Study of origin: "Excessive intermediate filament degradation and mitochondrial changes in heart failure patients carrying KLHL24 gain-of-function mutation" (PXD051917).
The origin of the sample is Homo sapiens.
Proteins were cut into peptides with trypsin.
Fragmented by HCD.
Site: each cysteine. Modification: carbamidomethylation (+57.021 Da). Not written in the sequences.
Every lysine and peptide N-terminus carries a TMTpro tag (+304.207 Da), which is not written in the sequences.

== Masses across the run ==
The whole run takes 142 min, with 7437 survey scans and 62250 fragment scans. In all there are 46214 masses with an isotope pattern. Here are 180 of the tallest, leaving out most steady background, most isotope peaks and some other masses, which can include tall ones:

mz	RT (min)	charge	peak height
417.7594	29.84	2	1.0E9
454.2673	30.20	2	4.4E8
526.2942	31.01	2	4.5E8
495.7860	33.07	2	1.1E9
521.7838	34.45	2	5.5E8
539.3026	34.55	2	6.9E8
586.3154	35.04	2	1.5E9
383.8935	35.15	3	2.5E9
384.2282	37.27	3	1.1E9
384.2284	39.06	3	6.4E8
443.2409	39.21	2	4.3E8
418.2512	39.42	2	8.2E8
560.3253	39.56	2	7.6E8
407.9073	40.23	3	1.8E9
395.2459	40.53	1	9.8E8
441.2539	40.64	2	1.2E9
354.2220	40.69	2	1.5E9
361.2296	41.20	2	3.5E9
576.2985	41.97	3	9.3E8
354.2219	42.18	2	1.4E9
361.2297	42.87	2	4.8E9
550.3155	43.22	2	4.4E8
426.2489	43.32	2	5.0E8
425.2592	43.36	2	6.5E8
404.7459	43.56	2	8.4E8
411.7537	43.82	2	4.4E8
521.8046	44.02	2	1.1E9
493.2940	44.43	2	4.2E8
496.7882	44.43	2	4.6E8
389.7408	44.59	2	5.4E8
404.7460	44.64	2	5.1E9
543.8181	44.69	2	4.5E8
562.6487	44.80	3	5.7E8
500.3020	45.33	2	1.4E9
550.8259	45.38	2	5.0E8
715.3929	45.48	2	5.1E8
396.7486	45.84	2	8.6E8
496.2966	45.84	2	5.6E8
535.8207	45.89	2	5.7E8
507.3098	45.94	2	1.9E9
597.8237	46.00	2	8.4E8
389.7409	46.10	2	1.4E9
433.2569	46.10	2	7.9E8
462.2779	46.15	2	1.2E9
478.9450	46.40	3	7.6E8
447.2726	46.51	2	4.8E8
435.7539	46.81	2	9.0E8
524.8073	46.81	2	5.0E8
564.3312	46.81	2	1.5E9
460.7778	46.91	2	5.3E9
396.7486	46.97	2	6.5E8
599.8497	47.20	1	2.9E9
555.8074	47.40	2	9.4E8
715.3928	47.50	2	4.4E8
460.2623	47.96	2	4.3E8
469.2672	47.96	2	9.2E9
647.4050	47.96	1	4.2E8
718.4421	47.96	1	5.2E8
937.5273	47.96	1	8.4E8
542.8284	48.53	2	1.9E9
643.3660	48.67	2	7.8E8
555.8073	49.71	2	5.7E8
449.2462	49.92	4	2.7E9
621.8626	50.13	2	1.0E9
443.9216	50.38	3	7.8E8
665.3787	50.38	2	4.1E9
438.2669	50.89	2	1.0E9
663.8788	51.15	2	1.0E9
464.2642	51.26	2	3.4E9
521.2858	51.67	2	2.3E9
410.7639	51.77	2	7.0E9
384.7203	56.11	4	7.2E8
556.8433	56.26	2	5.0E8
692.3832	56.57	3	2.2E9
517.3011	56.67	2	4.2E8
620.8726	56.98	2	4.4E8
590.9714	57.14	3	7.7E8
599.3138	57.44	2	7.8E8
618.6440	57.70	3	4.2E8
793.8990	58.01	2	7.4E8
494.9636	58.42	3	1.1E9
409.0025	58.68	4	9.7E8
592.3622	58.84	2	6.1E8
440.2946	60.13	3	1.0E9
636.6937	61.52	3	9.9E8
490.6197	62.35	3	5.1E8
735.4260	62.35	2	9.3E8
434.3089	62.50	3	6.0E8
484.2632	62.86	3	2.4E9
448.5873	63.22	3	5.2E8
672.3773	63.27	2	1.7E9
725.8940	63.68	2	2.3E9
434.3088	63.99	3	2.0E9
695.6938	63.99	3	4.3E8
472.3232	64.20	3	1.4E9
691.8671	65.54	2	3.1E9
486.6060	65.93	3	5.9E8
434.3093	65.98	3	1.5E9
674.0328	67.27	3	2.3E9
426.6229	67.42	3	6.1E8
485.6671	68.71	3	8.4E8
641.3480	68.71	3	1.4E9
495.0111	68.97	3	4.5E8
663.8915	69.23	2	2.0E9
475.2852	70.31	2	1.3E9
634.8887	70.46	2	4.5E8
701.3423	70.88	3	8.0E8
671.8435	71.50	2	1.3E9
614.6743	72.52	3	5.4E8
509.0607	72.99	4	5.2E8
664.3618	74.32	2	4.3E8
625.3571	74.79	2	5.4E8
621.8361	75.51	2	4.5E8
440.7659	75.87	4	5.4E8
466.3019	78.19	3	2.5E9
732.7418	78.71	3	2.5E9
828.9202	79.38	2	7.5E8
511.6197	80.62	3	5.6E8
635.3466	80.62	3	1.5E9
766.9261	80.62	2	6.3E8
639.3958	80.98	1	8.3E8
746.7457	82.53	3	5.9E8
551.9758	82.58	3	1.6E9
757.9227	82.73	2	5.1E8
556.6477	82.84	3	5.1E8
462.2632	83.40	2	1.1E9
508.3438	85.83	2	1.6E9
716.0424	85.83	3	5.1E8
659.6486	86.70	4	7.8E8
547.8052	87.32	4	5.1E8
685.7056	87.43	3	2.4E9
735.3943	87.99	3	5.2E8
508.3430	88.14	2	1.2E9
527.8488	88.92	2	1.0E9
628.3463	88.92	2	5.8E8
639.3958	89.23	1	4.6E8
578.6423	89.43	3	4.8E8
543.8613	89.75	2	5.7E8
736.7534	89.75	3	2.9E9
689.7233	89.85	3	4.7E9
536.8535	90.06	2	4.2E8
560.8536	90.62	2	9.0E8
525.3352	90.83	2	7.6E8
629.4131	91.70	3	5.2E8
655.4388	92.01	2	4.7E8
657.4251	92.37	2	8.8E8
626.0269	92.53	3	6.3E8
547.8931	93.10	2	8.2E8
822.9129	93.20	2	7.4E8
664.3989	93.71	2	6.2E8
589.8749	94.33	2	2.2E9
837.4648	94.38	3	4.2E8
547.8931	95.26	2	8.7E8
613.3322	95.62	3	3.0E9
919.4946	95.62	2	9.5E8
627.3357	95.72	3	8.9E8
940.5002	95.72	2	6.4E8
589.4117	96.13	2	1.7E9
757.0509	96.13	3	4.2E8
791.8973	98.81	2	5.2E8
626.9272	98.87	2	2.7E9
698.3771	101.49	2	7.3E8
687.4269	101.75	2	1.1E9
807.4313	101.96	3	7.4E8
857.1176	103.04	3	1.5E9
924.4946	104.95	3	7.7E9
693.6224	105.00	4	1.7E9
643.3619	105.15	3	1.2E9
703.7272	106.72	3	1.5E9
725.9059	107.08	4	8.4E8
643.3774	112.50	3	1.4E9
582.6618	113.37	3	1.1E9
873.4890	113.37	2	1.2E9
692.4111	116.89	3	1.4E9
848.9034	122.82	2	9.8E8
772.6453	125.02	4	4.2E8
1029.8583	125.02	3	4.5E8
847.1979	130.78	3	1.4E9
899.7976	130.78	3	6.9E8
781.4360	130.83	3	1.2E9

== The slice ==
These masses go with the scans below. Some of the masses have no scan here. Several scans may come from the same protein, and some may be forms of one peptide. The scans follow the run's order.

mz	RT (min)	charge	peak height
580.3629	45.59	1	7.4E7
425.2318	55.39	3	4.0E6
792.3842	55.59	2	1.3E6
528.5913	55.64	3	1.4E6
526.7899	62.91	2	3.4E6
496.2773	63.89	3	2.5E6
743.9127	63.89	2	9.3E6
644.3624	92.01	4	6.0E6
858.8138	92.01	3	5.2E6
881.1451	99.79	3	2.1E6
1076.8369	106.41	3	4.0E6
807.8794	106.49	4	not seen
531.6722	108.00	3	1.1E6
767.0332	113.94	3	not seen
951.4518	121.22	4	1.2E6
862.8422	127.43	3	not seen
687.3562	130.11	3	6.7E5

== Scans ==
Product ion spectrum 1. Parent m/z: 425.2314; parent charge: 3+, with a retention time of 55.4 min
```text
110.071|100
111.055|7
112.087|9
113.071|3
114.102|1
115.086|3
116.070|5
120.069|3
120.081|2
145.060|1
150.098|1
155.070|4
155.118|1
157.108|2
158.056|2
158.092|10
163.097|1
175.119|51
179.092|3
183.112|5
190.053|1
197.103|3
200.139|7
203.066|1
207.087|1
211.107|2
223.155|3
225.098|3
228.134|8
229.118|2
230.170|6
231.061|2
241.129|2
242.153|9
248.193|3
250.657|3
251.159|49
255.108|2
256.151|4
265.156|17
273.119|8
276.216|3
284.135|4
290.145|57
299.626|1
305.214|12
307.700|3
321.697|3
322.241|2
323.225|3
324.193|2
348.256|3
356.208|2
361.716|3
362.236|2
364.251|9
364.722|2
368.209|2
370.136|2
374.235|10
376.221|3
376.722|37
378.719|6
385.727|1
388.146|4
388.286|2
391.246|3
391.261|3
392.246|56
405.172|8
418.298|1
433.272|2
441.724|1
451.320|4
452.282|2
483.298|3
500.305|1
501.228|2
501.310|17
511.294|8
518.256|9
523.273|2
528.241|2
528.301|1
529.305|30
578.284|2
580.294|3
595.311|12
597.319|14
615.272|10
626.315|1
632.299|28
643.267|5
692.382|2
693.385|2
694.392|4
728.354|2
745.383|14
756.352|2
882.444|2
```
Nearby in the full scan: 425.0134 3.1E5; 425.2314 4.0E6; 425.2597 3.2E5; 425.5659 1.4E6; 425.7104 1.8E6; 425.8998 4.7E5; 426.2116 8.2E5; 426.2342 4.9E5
Proposed sequence: SHLNLDDR
P(correct): 99%
Protein: Polynucleotide 5'-hydroxyl-kinase NOL9 (NOL9, Q5SY16)
Annotation: {"110.07": "imm. H", "112.09": "imm. R-NH3", "157.11": "y1-H2O", "158.09": "y1-NH3", "175.12": "y1", "200.14": "internal-LN-CO", "203.07": "internal-DD-CO", "228.13": "internal-LN", "229.12": "internal-LD", "231.06": "internal-DD", "256.15": "b2-H2O++", "265.16": "b2++", "273.12": "y2-NH3", "290.15": "y2", "305.21": "cleaved tag", "321.70": "b3++", "364.25": "a1", "378.72": "b4++", "388.15": "y3-NH3", "392.25": "b1", "405.17": "y3", "441.72": "y7++", "501.23": "y4-NH3", "501.31": "a2", "511.29": "b2-H2O", "518.26": "y4", "529.31": "b2", "615.27": "y5-NH3", "632.30": "y5", "728.35": "y6-NH3", "745.38": "y6", "882.44": "y7"}

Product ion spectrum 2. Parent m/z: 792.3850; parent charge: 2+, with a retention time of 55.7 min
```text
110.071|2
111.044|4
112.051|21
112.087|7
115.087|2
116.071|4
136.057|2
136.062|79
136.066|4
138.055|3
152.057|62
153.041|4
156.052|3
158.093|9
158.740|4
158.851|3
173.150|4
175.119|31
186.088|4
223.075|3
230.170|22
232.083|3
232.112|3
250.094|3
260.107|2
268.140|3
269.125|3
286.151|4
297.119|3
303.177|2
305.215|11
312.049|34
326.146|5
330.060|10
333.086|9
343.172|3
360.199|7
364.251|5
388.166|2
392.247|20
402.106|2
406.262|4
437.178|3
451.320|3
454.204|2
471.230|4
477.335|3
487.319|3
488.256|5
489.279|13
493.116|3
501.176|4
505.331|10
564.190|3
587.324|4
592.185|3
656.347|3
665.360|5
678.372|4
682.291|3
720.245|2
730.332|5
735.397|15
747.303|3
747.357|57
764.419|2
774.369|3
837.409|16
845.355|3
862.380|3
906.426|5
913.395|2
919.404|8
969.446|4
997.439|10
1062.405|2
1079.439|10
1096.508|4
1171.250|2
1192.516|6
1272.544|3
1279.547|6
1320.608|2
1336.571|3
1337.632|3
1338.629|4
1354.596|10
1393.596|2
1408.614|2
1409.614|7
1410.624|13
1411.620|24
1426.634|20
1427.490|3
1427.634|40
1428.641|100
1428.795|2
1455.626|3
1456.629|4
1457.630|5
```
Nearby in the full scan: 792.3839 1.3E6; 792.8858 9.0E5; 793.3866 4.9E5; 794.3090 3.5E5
Proposed sequence: SICGDCVQGQR
P(correct): 99%
Protein: Collagen alpha-1(XVI) chain (COL16A1, Q07092)
Annotation: {"112.09": "imm. R-NH3", "158.09": "y1-NH3", "175.12": "y1", "286.15": "y2-NH3", "303.18": "y2", "305.22": "cleaved tag", "333.09": "internal-CGD", "343.17": "y3-NH3", "360.20": "y3", "364.25": "a1", "388.17": "internal-CVQ", "392.25": "b1", "471.23": "y4-NH3", "477.34": "a2", "487.32": "b2-H2O", "488.26": "y4", "493.12": "internal-CGDC", "505.33": "b2", "587.32": "y5", "665.36": "b3", "730.33": "y6-NH3", "747.36": "y6", "837.41": "b5", "845.36": "y7-NH3", "862.38": "y7", "919.40": "y8", "969.45": "a6", "997.44": "b6", "1062.41": "y9-NH3", "1079.44": "y9", "1096.51": "b7", "1192.52": "y10"}

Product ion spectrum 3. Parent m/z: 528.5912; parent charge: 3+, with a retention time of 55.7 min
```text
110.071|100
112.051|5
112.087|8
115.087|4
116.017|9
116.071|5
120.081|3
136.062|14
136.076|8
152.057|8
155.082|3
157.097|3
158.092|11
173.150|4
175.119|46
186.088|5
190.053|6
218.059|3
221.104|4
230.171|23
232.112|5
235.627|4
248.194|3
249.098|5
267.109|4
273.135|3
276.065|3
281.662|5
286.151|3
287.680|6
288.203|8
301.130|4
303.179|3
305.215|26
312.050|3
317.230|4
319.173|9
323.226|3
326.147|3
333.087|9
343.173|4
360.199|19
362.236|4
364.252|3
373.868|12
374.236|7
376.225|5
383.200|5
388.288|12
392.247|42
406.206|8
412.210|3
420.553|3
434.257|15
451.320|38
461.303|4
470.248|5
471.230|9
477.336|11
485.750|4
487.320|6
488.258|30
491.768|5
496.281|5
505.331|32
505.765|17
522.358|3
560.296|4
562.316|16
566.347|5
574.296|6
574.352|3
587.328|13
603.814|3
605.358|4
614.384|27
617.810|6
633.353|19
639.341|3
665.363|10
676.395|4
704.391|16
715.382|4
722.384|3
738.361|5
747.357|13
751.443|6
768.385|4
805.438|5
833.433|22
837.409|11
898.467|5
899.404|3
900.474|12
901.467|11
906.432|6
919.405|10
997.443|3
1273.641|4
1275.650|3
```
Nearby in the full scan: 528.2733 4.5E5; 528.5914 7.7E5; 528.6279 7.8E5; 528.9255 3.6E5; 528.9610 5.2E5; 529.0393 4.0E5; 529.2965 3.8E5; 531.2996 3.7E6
Same neutral mass as scan 2, in a different charge state and at about the same time. The peaks in common include scan 2's b6, y1, y2, y3, y4, y5, y6 and y8.
Proposed sequence: SICGDCVQGQR
P(correct): 99%
Protein: Collagen alpha-1(XVI) chain (COL16A1, Q07092)
Annotation: {"112.09": "imm. R-NH3", "158.09": "y1-NH3", "175.12": "y1", "286.15": "y2-NH3", "303.18": "y2", "305.22": "cleaved tag", "333.09": "internal-CGD", "343.17": "y3-NH3", "360.20": "y3", "364.25": "a1", "392.25": "b1", "470.25": "y4-H2O", "471.23": "y4-NH3", "477.34": "a2", "487.32": "b2-H2O", "488.26": "y4", "505.33": "b2", "587.33": "y5", "665.36": "b3", "722.38": "b4", "747.36": "y6", "837.41": "b5", "919.41": "y8", "997.44": "b6"}

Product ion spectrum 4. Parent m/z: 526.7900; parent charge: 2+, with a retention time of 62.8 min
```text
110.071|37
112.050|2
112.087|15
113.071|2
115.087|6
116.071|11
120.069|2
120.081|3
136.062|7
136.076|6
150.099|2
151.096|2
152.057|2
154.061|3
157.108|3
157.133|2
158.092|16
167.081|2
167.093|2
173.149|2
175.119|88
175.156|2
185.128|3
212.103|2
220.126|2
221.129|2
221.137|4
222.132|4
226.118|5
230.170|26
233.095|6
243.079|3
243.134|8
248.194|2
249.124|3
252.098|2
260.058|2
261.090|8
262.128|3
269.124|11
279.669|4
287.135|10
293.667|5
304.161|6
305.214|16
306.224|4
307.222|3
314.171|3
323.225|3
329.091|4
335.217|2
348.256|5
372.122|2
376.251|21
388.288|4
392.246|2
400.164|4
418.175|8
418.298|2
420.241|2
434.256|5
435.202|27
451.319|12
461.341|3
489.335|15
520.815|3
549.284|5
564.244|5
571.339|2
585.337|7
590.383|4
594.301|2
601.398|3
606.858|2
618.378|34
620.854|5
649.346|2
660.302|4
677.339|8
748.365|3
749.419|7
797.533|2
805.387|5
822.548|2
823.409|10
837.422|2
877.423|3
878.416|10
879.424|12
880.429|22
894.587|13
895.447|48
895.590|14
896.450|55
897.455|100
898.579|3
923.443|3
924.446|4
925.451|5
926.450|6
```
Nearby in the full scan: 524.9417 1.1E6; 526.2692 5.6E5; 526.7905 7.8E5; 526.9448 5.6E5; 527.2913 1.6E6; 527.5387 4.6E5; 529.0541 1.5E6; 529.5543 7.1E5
Proposed sequence: no peptide assigned

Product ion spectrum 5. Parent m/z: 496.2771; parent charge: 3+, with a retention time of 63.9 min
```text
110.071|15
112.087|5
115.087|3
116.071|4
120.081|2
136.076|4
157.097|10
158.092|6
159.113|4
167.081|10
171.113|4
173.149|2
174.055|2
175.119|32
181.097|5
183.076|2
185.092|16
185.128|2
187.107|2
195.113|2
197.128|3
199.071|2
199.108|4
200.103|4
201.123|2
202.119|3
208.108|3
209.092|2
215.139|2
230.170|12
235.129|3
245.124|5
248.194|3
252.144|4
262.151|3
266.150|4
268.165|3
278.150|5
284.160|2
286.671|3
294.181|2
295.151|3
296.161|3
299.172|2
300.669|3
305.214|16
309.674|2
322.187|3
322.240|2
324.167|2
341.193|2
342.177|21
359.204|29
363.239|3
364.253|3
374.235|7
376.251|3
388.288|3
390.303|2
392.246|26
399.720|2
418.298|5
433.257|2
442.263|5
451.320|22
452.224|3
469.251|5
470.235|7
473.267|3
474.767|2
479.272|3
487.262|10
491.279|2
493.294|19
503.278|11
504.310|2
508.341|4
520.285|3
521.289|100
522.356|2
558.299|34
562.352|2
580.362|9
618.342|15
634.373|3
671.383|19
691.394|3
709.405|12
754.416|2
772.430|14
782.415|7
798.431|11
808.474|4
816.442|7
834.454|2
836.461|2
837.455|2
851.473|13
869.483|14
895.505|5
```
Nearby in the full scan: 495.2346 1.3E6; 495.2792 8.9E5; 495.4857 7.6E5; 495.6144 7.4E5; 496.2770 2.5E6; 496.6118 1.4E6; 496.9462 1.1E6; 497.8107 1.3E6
Proposed sequence: SEPPTLAQPSR
P(correct): 99%
Protein: STE20-like serine/threonine-protein kinase (SLK, Q9H2G2)
Annotation: {"112.09": "imm. R-NH3", "157.10": "internal-PS-CO", "158.09": "y1-NH3", "167.08": "internal-PS-H2O", "171.11": "internal-PT-CO", "175.12": "y1", "181.10": "internal-PT-H2O", "185.09": "internal-PS", "185.13": "internal-LA", "195.11": "internal-PP", "197.13": "internal-TL-H2O", "199.11": "internal-PT", "200.10": "internal-AQ", "215.14": "internal-TL", "235.13": "y4-H2O++", "245.12": "y2-NH3", "262.15": "y2", "278.15": "internal-PPT-H2O", "296.16": "internal-PPT", "305.21": "cleaved tag", "341.19": "y3-H2O", "342.18": "y3-NH3", "359.20": "y3", "364.25": "a1", "392.25": "b1", "469.25": "y4-H2O", "470.24": "y4-NH3", "474.77": "y9-H2O++", "487.26": "y4", "493.29": "a2", "503.28": "b2-H2O", "521.29": "b2", "558.30": "y5", "618.34": "b3", "671.38": "y6", "754.42": "y7-H2O", "772.43": "y7", "798.43": "b5-H2O", "816.44": "b5", "851.47": "y8-H2O", "869.48": "y8"}

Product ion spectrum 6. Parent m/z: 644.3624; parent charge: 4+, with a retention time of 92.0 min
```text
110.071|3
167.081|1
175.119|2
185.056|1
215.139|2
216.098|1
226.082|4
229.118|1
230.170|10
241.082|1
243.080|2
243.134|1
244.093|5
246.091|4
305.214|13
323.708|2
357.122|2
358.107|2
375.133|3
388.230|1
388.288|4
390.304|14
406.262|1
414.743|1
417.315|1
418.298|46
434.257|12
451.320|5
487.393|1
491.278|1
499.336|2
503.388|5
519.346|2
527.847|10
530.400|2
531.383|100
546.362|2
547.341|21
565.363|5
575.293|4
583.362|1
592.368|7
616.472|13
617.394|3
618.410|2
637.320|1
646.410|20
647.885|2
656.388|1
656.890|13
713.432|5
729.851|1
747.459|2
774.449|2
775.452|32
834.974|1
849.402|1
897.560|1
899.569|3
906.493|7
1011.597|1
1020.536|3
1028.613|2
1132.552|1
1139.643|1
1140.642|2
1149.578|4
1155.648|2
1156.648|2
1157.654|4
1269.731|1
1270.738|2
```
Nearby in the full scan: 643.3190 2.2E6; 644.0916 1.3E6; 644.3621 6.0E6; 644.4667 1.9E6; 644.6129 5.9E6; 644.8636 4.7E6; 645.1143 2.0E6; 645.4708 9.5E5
Proposed sequence: EIVEMNEIEEGKNK
P(correct): 99%
Protein: STE20-like serine/threonine-protein kinase (SLK, Q9H2G2)
Annotation: {"305.21": "cleaved tag", "357.12": "internal-EMN-H2O", "375.13": "internal-EMN", "406.26": "a1", "434.26": "b1", "451.32": "y1", "499.34": "y3++", "519.35": "a2", "527.85": "y4++", "547.34": "b2", "565.36": "y2", "583.36": "y5-H2O++", "592.37": "y5++", "618.41": "a3", "646.41": "b3", "647.89": "y6-H2O++", "656.89": "y6++", "713.43": "y7++", "747.46": "a4", "775.45": "b4", "834.97": "y9++", "906.49": "b5", "1020.54": "b6", "1132.55": "b7-NH3", "1149.58": "b7"}

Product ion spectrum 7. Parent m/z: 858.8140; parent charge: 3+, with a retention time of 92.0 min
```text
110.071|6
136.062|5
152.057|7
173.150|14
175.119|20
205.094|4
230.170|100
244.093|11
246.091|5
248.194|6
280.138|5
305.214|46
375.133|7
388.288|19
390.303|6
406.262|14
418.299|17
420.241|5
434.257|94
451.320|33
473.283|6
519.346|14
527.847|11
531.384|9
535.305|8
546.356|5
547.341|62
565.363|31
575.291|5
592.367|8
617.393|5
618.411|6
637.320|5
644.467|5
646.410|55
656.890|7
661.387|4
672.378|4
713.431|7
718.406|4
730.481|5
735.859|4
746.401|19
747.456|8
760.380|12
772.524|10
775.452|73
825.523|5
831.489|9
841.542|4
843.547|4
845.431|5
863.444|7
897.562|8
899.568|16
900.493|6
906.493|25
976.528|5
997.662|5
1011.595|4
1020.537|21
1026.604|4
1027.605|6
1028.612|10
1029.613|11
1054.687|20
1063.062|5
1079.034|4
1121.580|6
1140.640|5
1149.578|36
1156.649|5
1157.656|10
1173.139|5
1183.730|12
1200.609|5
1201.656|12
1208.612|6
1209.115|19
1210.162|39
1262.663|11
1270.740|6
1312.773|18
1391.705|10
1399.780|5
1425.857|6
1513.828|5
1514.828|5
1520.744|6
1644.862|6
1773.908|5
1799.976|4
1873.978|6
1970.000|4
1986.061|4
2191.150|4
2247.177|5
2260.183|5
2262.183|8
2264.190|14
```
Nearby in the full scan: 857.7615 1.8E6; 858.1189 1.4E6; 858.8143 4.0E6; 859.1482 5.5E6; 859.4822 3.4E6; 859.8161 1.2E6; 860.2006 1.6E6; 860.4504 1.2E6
The same neutral mass as scan 6, at another charge and at about the same time. The peaks in common include that scan's b6, b7, y1, y2, y4++, y5++, y6++ and y7++.
Proposed sequence: EIVEMNEIEEGKNK
P(correct): 99%
Protein: STE20-like serine/threonine-protein kinase (SLK, Q9H2G2)
Annotation: {"244.09": "internal-NE", "246.09": "internal-MN", "305.21": "cleaved tag", "375.13": "internal-EMN", "406.26": "a1", "434.26": "b1", "451.32": "y1", "519.35": "a2", "527.85": "y4++", "547.34": "b2", "565.36": "y2", "592.37": "y5++", "618.41": "a3", "646.41": "b3", "656.89": "y6++", "713.43": "y7++", "747.46": "a4", "775.45": "b4", "900.49": "y10++", "906.49": "b5", "997.66": "y3", "1020.54": "b6", "1054.69": "y4", "1121.58": "a7", "1149.58": "b7", "1183.73": "y5", "1262.66": "b8", "1312.77": "y6", "1391.71": "b9", "1425.86": "y7", "1520.74": "b10", "1799.98": "y10"}

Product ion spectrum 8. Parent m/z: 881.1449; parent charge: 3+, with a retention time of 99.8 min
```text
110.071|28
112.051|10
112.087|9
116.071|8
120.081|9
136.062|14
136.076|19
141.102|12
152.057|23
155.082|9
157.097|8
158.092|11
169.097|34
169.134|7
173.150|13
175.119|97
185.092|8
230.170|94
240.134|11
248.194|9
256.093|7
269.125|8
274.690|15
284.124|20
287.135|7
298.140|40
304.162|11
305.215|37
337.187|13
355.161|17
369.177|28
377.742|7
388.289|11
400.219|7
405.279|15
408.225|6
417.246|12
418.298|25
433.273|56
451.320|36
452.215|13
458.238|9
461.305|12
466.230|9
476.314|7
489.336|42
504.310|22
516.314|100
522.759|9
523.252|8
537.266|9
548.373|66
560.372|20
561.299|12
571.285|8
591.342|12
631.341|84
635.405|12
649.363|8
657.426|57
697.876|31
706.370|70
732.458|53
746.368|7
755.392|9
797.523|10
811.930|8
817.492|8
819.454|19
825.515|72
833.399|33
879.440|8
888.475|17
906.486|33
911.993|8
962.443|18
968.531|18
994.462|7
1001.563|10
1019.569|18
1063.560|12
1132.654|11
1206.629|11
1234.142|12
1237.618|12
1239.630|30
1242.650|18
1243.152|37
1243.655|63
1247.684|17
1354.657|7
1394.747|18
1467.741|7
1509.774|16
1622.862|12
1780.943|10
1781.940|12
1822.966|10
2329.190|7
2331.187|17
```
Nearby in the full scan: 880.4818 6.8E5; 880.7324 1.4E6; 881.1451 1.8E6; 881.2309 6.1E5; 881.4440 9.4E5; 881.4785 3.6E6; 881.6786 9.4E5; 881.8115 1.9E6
Proposed sequence: QASDLSLIDKESDDVLER
P(correct): 99%
Protein: Transcription initiation factor TFIID subunit 5 (TAF5, Q15542)
Annotation: {"112.09": "imm. R-NH3", "158.09": "y1-NH3", "175.12": "y1", "287.14": "y2-NH3", "304.16": "y2", "305.22": "cleaved tag", "400.22": "y3-NH3", "405.28": "a1", "417.25": "y3", "433.27": "b1", "476.31": "a2", "504.31": "b2", "516.31": "y4", "591.34": "b3", "631.34": "y5", "697.88": "y9++", "706.37": "b4", "746.37": "y6", "755.39": "y10++", "811.93": "y11++", "819.45": "b5", "833.40": "y7", "888.48": "b6-H2O", "906.49": "b6", "911.99": "y13++", "962.44": "y8", "968.53": "y14++", "1001.56": "b7-H2O", "1019.57": "b7", "1063.56": "b14++", "1132.65": "b8", "1247.68": "b9", "1394.75": "y9", "1509.77": "y10", "1622.86": "y11", "1822.97": "y13"}

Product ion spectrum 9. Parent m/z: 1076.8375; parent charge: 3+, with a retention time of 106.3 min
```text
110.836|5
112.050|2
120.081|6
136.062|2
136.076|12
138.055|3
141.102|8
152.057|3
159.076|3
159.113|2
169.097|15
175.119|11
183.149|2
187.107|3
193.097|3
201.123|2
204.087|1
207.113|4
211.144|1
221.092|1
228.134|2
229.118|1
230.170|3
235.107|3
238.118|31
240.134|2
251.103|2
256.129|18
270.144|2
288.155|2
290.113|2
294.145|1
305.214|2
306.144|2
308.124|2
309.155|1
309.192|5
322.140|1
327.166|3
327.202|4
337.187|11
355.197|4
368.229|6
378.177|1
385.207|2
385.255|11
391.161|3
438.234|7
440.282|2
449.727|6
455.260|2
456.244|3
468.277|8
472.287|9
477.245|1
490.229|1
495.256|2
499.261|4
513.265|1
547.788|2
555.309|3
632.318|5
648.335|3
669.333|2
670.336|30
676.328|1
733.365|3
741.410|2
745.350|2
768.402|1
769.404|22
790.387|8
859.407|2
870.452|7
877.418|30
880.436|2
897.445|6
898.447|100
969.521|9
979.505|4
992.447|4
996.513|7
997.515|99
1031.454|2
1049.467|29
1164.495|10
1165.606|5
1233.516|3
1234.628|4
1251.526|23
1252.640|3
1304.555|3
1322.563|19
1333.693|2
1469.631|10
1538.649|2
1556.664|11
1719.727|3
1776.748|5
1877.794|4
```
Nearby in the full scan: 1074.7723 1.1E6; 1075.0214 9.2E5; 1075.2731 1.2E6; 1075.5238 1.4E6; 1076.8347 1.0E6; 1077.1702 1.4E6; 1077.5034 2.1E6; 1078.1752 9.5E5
Proposed sequence: YSDVEVPASVTGYSFASDGDSGTCSPLR
P(correct): 99%
Protein: Alpha-adducin (ADD1, P35611)
Annotation: {"120.08": "imm. F", "136.08": "imm. Y", "141.10": "internal-PA-CO", "159.08": "internal-AS", "159.11": "internal-SV-CO", "169.10": "internal-PA", "175.12": "y1", "183.15": "internal-PL-CO", "187.11": "internal-SV", "193.10": "internal-GY-CO", "201.12": "internal-VT", "207.11": "internal-SF-CO", "211.14": "internal-PL", "221.09": "internal-GY", "228.13": "y4-NH3++", "229.12": "internal-VE", "235.11": "internal-SF", "238.12": "internal-PAS-H2O", "251.10": "internal-YS", "256.13": "internal-PAS", "270.14": "internal-SVT-H2O", "288.16": "internal-SVT", "290.11": "internal-GYS-H2O", "305.21": "cleaved tag", "306.14": "internal-SFA", "308.12": "internal-GYS", "322.14": "internal-TGY", "355.20": "internal-VPAS", "368.23": "y3-NH3", "385.26": "y3", "440.28": "a1", "455.26": "y4-NH3", "456.24": "internal-PASVT", "468.28": "b1", "472.29": "y4", "513.27": "internal-PASVTG", "555.31": "b2", "632.32": "y5", "670.34": "b3", "733.37": "y6", "741.41": "a4", "769.40": "b4", "790.39": "y7", "859.41": "y8-H2O", "870.45": "a5", "877.42": "y8", "880.44": "b5-H2O", "898.45": "b5", "969.52": "a6", "979.51": "b6-H2O", "992.45": "y9", "997.52": "b6", "1031.45": "y10-H2O", "1049.47": "y10", "1164.50": "y11", "1165.61": "b8", "1233.52": "y12-H2O", "1234.63": "b9-H2O", "1251.53": "y12", "1252.64": "b9", "1304.56": "y13-H2O", "1322.56": "y13", "1333.69": "b10-H2O", "1469.63": "y14", "1538.65": "y15-H2O", "1556.66": "y15", "1719.73": "y16", "1776.75": "y17", "1877.79": "y18"}

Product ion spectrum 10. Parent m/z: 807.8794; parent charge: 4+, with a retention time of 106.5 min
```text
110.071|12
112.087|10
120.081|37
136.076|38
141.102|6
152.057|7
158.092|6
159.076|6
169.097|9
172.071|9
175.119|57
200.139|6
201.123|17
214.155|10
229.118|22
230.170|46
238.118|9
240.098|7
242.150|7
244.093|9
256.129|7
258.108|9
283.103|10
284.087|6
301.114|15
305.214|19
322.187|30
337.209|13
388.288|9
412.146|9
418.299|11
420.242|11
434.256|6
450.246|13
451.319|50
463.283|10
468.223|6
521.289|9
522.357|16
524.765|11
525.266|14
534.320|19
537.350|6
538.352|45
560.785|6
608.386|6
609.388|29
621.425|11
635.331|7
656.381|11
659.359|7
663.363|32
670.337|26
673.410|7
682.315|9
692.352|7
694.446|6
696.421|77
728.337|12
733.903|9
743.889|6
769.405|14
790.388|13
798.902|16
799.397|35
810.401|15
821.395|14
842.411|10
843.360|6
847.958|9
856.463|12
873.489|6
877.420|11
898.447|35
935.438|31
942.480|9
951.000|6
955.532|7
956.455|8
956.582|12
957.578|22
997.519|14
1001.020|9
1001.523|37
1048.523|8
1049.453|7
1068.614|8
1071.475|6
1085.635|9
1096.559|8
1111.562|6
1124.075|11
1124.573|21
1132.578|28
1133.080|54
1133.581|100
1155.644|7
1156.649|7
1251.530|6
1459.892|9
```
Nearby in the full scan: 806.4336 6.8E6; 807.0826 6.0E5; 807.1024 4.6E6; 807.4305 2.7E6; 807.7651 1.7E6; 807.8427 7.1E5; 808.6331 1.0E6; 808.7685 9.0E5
Same neutral mass as scan 9, at another charge and at about the same time. Shared peaks include that scan's b3, b4, b5, b6, y1, y7, y8 and y12.
Proposed sequence: YSDVEVPASVTGYSFASDGDSGTCSPLR
P(correct): 90%
Protein: Alpha-adducin (ADD1, P35611)
Annotation: {"112.09": "imm. R-NH3", "120.08": "imm. F", "136.08": "imm. Y", "158.09": "y1-NH3", "175.12": "y1", "305.21": "cleaved tag", "670.34": "b3", "769.41": "b4", "790.39": "y7", "877.42": "y8", "898.45": "b5", "997.52": "b6", "1251.53": "y12"}

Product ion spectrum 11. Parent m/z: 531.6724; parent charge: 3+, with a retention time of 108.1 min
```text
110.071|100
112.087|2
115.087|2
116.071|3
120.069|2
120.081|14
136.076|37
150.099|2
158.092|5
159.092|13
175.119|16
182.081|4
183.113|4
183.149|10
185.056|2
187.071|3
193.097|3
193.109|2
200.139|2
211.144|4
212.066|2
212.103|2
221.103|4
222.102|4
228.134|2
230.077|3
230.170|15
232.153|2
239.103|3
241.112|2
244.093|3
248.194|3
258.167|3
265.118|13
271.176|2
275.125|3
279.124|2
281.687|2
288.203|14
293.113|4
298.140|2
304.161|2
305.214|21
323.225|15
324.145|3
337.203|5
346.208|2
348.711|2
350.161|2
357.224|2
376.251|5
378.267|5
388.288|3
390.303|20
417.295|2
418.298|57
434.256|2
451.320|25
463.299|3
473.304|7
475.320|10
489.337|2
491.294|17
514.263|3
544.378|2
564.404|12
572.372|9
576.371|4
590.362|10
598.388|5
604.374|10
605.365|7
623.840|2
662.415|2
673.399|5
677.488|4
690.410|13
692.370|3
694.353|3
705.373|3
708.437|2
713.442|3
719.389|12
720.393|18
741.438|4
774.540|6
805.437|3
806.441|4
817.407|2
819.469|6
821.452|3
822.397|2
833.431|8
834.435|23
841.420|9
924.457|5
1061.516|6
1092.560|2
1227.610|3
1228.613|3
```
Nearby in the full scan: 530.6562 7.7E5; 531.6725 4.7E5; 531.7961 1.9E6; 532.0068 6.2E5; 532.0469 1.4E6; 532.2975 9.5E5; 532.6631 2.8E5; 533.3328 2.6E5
Proposed sequence: WVTQPLLK
P(correct): 90%
Protein: DNA mismatch repair protein Msh3 (MSH3, P20585)
Annotation: {"159.09": "imm. W", "305.21": "cleaved tag", "451.32": "y1", "463.30": "a1", "491.29": "b1", "564.40": "y2", "590.36": "b2", "673.40": "b3-H2O", "677.49": "y3", "774.54": "y4", "819.47": "b4"}

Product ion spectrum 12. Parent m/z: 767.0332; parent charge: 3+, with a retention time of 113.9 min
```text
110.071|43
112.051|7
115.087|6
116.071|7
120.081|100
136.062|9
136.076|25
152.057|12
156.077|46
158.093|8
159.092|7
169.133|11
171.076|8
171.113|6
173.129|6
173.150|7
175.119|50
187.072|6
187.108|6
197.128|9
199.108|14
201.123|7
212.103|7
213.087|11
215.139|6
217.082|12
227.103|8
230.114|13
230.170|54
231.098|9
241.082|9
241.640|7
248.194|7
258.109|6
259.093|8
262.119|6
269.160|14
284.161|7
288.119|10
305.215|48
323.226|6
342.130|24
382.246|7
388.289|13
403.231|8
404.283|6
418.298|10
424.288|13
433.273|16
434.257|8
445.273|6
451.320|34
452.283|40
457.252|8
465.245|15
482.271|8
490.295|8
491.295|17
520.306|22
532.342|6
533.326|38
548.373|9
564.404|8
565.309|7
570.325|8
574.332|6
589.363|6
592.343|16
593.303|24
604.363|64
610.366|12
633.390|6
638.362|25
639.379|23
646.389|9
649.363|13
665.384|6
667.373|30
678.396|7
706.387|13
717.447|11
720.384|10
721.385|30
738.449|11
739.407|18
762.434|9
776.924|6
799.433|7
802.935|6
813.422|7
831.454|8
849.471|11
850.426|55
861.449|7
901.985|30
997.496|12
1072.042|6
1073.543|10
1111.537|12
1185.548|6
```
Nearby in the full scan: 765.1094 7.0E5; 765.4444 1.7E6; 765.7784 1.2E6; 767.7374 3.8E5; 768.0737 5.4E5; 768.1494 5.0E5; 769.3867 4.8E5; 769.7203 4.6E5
Proposed sequence: WTEEFNMEETQTSLLH
P(correct): 99%
Protein: DNA mismatch repair protein Msh3 (MSH3, P20585)
Annotation: {"110.07": "imm. H", "120.08": "imm. F", "156.08": "y1", "159.09": "imm. W", "269.16": "y2", "305.22": "cleaved tag", "382.25": "y3", "491.30": "b1", "570.33": "y5", "574.33": "b2-H2O", "592.34": "b2", "721.39": "b3", "799.43": "y7", "850.43": "b4", "997.50": "b5", "1111.54": "b6"}

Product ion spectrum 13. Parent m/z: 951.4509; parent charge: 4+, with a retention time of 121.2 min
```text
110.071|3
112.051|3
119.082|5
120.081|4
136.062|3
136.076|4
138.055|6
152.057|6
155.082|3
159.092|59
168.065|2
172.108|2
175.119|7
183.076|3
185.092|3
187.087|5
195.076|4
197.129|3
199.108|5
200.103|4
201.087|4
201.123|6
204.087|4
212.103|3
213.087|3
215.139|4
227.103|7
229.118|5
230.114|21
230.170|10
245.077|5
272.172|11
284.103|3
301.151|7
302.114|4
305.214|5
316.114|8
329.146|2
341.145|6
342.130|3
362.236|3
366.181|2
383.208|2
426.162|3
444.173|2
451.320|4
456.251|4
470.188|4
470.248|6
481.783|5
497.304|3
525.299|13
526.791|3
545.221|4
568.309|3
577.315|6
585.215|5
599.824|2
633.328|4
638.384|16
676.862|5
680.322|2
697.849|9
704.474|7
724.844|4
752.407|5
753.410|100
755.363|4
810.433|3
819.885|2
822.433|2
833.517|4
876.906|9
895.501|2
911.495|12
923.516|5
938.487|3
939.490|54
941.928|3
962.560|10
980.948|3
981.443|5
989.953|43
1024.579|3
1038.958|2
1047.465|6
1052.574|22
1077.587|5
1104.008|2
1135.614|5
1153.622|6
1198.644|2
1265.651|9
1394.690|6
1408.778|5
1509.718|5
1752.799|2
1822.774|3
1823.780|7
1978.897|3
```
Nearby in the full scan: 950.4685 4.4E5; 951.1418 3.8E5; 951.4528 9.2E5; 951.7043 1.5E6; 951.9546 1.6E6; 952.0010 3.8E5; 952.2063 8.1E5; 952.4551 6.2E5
Proposed sequence: GYLDWITQAEDIDPENEDEGMDEEKPR
P(correct): 99%
Protein: Voltage-dependent L-type calcium channel subunit alpha-1C (CACNA1C, Q13936)
Annotation: {"136.08": "imm. Y", "159.09": "imm. W", "172.11": "internal-QA-CO", "175.12": "y1", "183.08": "internal-AE-H2O", "185.09": "internal-DP-CO", "197.13": "internal-IT-H2O", "199.11": "internal-PE-CO", "200.10": "internal-QA", "201.09": "internal-AE", "201.12": "internal-LD-CO", "212.10": "internal-TQ-H2O", "213.09": "internal-DP", "215.14": "internal-IT", "227.10": "internal-PE", "229.12": "internal-LD", "230.11": "internal-TQ", "245.08": "internal-ED", "272.17": "y2", "301.15": "internal-TQA", "302.11": "internal-DW", "305.21": "cleaved tag", "316.11": "internal-AED", "329.15": "internal-QAE", "341.15": "internal-PEN", "342.13": "internal-DPE", "362.24": "b1", "444.17": "internal-QAED", "470.19": "internal-PENE", "481.78": "y5++", "497.30": "a2", "525.30": "b2", "585.22": "internal-PENED", "633.33": "y8++", "638.38": "b3", "697.85": "y9++", "704.47": "y3", "753.41": "b4", "755.36": "y10++", "819.89": "y11++", "833.52": "y4", "876.91": "y12++", "911.50": "a5", "939.49": "b5", "962.56": "y5", "980.95": "y14-H2O++", "981.44": "y14-NH3++", "989.95": "y14++", "1024.58": "a6", "1038.96": "y15-NH3++", "1047.47": "y15++", "1052.57": "b6", "1077.59": "y6", "1104.01": "y16++", "1135.61": "b7-H2O", "1153.62": "b7", "1265.65": "y8", "1394.69": "y9", "1509.72": "y10", "1752.80": "y12", "1978.90": "y14"}

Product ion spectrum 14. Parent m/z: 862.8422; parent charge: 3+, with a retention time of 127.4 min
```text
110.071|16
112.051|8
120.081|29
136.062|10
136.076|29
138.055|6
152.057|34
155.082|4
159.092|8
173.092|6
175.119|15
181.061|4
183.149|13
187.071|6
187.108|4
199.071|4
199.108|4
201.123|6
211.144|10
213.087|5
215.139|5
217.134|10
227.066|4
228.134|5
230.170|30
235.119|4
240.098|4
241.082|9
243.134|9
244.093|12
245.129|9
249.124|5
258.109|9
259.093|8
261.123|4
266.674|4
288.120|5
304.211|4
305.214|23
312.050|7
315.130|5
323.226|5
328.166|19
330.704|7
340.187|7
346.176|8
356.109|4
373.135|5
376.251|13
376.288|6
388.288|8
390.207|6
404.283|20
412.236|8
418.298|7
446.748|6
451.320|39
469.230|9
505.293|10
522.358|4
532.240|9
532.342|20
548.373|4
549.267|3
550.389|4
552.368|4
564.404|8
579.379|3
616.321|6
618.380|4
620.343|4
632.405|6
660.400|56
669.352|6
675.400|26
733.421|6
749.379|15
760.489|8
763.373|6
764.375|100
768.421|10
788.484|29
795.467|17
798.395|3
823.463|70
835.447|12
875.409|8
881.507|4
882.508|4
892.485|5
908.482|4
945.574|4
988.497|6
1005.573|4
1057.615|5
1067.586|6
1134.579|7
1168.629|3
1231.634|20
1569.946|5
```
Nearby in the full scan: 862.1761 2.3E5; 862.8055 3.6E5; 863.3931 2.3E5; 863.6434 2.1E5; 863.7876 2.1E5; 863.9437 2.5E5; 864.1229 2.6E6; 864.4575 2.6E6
Proposed sequence: TVNCLLVGAIAIPHCVLK
P(correct): 90%
Protein: Polynucleotide 5'-hydroxyl-kinase NOL9 (NOL9, Q5SY16)
Annotation: {"110.07": "imm. H", "305.21": "cleaved tag", "451.32": "y1", "564.40": "y2", "882.51": "b14++", "892.49": "b5", "1005.57": "b6", "1057.62": "y6"}

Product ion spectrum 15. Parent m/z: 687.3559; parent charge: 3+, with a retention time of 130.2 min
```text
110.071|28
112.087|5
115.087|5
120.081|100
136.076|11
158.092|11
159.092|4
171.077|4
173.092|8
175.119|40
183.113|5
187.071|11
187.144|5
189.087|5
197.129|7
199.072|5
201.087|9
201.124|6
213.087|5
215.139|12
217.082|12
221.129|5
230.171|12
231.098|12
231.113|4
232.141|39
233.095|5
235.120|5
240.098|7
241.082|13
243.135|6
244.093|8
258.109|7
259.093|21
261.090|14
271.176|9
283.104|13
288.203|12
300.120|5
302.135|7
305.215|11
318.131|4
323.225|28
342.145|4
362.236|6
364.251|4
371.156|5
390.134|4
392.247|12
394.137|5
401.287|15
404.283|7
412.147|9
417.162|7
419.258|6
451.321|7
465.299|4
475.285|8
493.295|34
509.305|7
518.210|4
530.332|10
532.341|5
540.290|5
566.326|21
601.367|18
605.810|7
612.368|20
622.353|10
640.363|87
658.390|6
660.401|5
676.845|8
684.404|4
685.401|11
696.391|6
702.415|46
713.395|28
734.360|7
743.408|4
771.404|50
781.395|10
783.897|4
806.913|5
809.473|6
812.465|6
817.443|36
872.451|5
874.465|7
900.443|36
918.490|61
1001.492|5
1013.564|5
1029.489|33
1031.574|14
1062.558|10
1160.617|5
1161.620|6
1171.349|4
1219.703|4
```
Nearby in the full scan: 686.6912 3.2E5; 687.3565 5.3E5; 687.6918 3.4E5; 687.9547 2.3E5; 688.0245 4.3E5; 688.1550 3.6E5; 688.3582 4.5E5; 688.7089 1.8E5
Proposed sequence: STFMEELTDTAEIIR
P(correct): 99%
Protein: DNA mismatch repair protein Msh3 (MSH3, P20585)
Annotation: {"112.09": "imm. R-NH3", "120.08": "imm. F", "158.09": "y1-NH3", "173.09": "internal-TA", "175.12": "y1", "187.14": "internal-LT-CO", "189.09": "internal-TD-CO", "197.13": "internal-LT-H2O", "199.07": "internal-TD-H2O", "201.09": "internal-AE", "215.14": "internal-LT", "217.08": "internal-TD", "231.10": "internal-EE-CO", "233.10": "internal-ME-CO", "241.08": "internal-EE-H2O", "243.14": "internal-EL", "259.09": "internal-EE", "261.09": "internal-ME", "271.18": "y2-NH3", "288.20": "y2", "300.12": "internal-TDT-H2O", "302.14": "internal-TAE", "305.22": "cleaved tag", "318.13": "internal-TDT", "364.25": "a1", "390.13": "internal-MEE", "392.25": "b1", "401.29": "y3", "417.16": "internal-DTAE", "465.30": "a2", "475.29": "b2-H2O", "493.30": "b2", "530.33": "y4", "601.37": "y5", "612.37": "a3", "622.35": "b3-H2O", "640.36": "b3", "684.40": "y6-H2O", "702.42": "y6", "743.41": "a4", "771.40": "b4", "817.44": "y7", "872.45": "a5", "900.44": "b5", "918.49": "y8", "1001.49": "a6", "1013.56": "y9-H2O", "1029.49": "b6", "1031.57": "y9", "1160.62": "y10", "1161.62": "y10 isotope"}

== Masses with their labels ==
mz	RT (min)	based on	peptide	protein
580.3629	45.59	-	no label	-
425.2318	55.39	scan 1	SHLNLDDR	NOL9
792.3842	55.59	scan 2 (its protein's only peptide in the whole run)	SICGDCVQGQR	COL16A1 (rests on one peptide)
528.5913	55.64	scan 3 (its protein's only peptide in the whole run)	SICGDCVQGQR	COL16A1 (rests on one peptide)
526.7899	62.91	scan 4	no label	-
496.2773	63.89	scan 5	SEPPTLAQPSR	SLK
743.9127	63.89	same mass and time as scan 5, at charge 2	SEPPTLAQPSR	SLK
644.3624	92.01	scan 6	EIVEMNEIEEGKNK	SLK
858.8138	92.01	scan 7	EIVEMNEIEEGKNK	SLK
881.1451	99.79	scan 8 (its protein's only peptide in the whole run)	QASDLSLIDKESDDVLER	TAF5 (rests on one peptide)
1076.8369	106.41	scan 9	YSDVEVPASVTGYSFASDGDSGTCSPLR	ADD1
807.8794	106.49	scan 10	YSDVEVPASVTGYSFASDGDSGTCSPLR	ADD1
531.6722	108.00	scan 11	WVTQPLLK	MSH3
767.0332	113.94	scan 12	WTEEFNMEETQTSLLH	MSH3
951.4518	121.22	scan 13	GYLDWITQAEDIDPENEDEGMDEEKPR	CACNA1C
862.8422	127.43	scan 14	TVNCLLVGAIAIPHCVLK	NOL9
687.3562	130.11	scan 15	STFMEELTDTAEIIR	MSH3

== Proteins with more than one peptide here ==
- Scans 1 and 14: 2 peptides of Polynucleotide 5'-hydroxyl-kinase NOL9 (NOL9, Q5SY16). These scans cover residues 201-208 and 634-651 of its 702 residues.
- Scans 5, 6 and 7: 2 peptides of STE20-like serine/threonine-protein kinase (SLK, Q9H2G2). These scans cover residues 250-260 and 604-617 of its 1235 residues.
- Scans 11, 12 and 15: 3 peptides of DNA mismatch repair protein Msh3 (MSH3, P20585). These scans cover residues 579-586, 950-964 and 1122-1137 of its 1137 residues.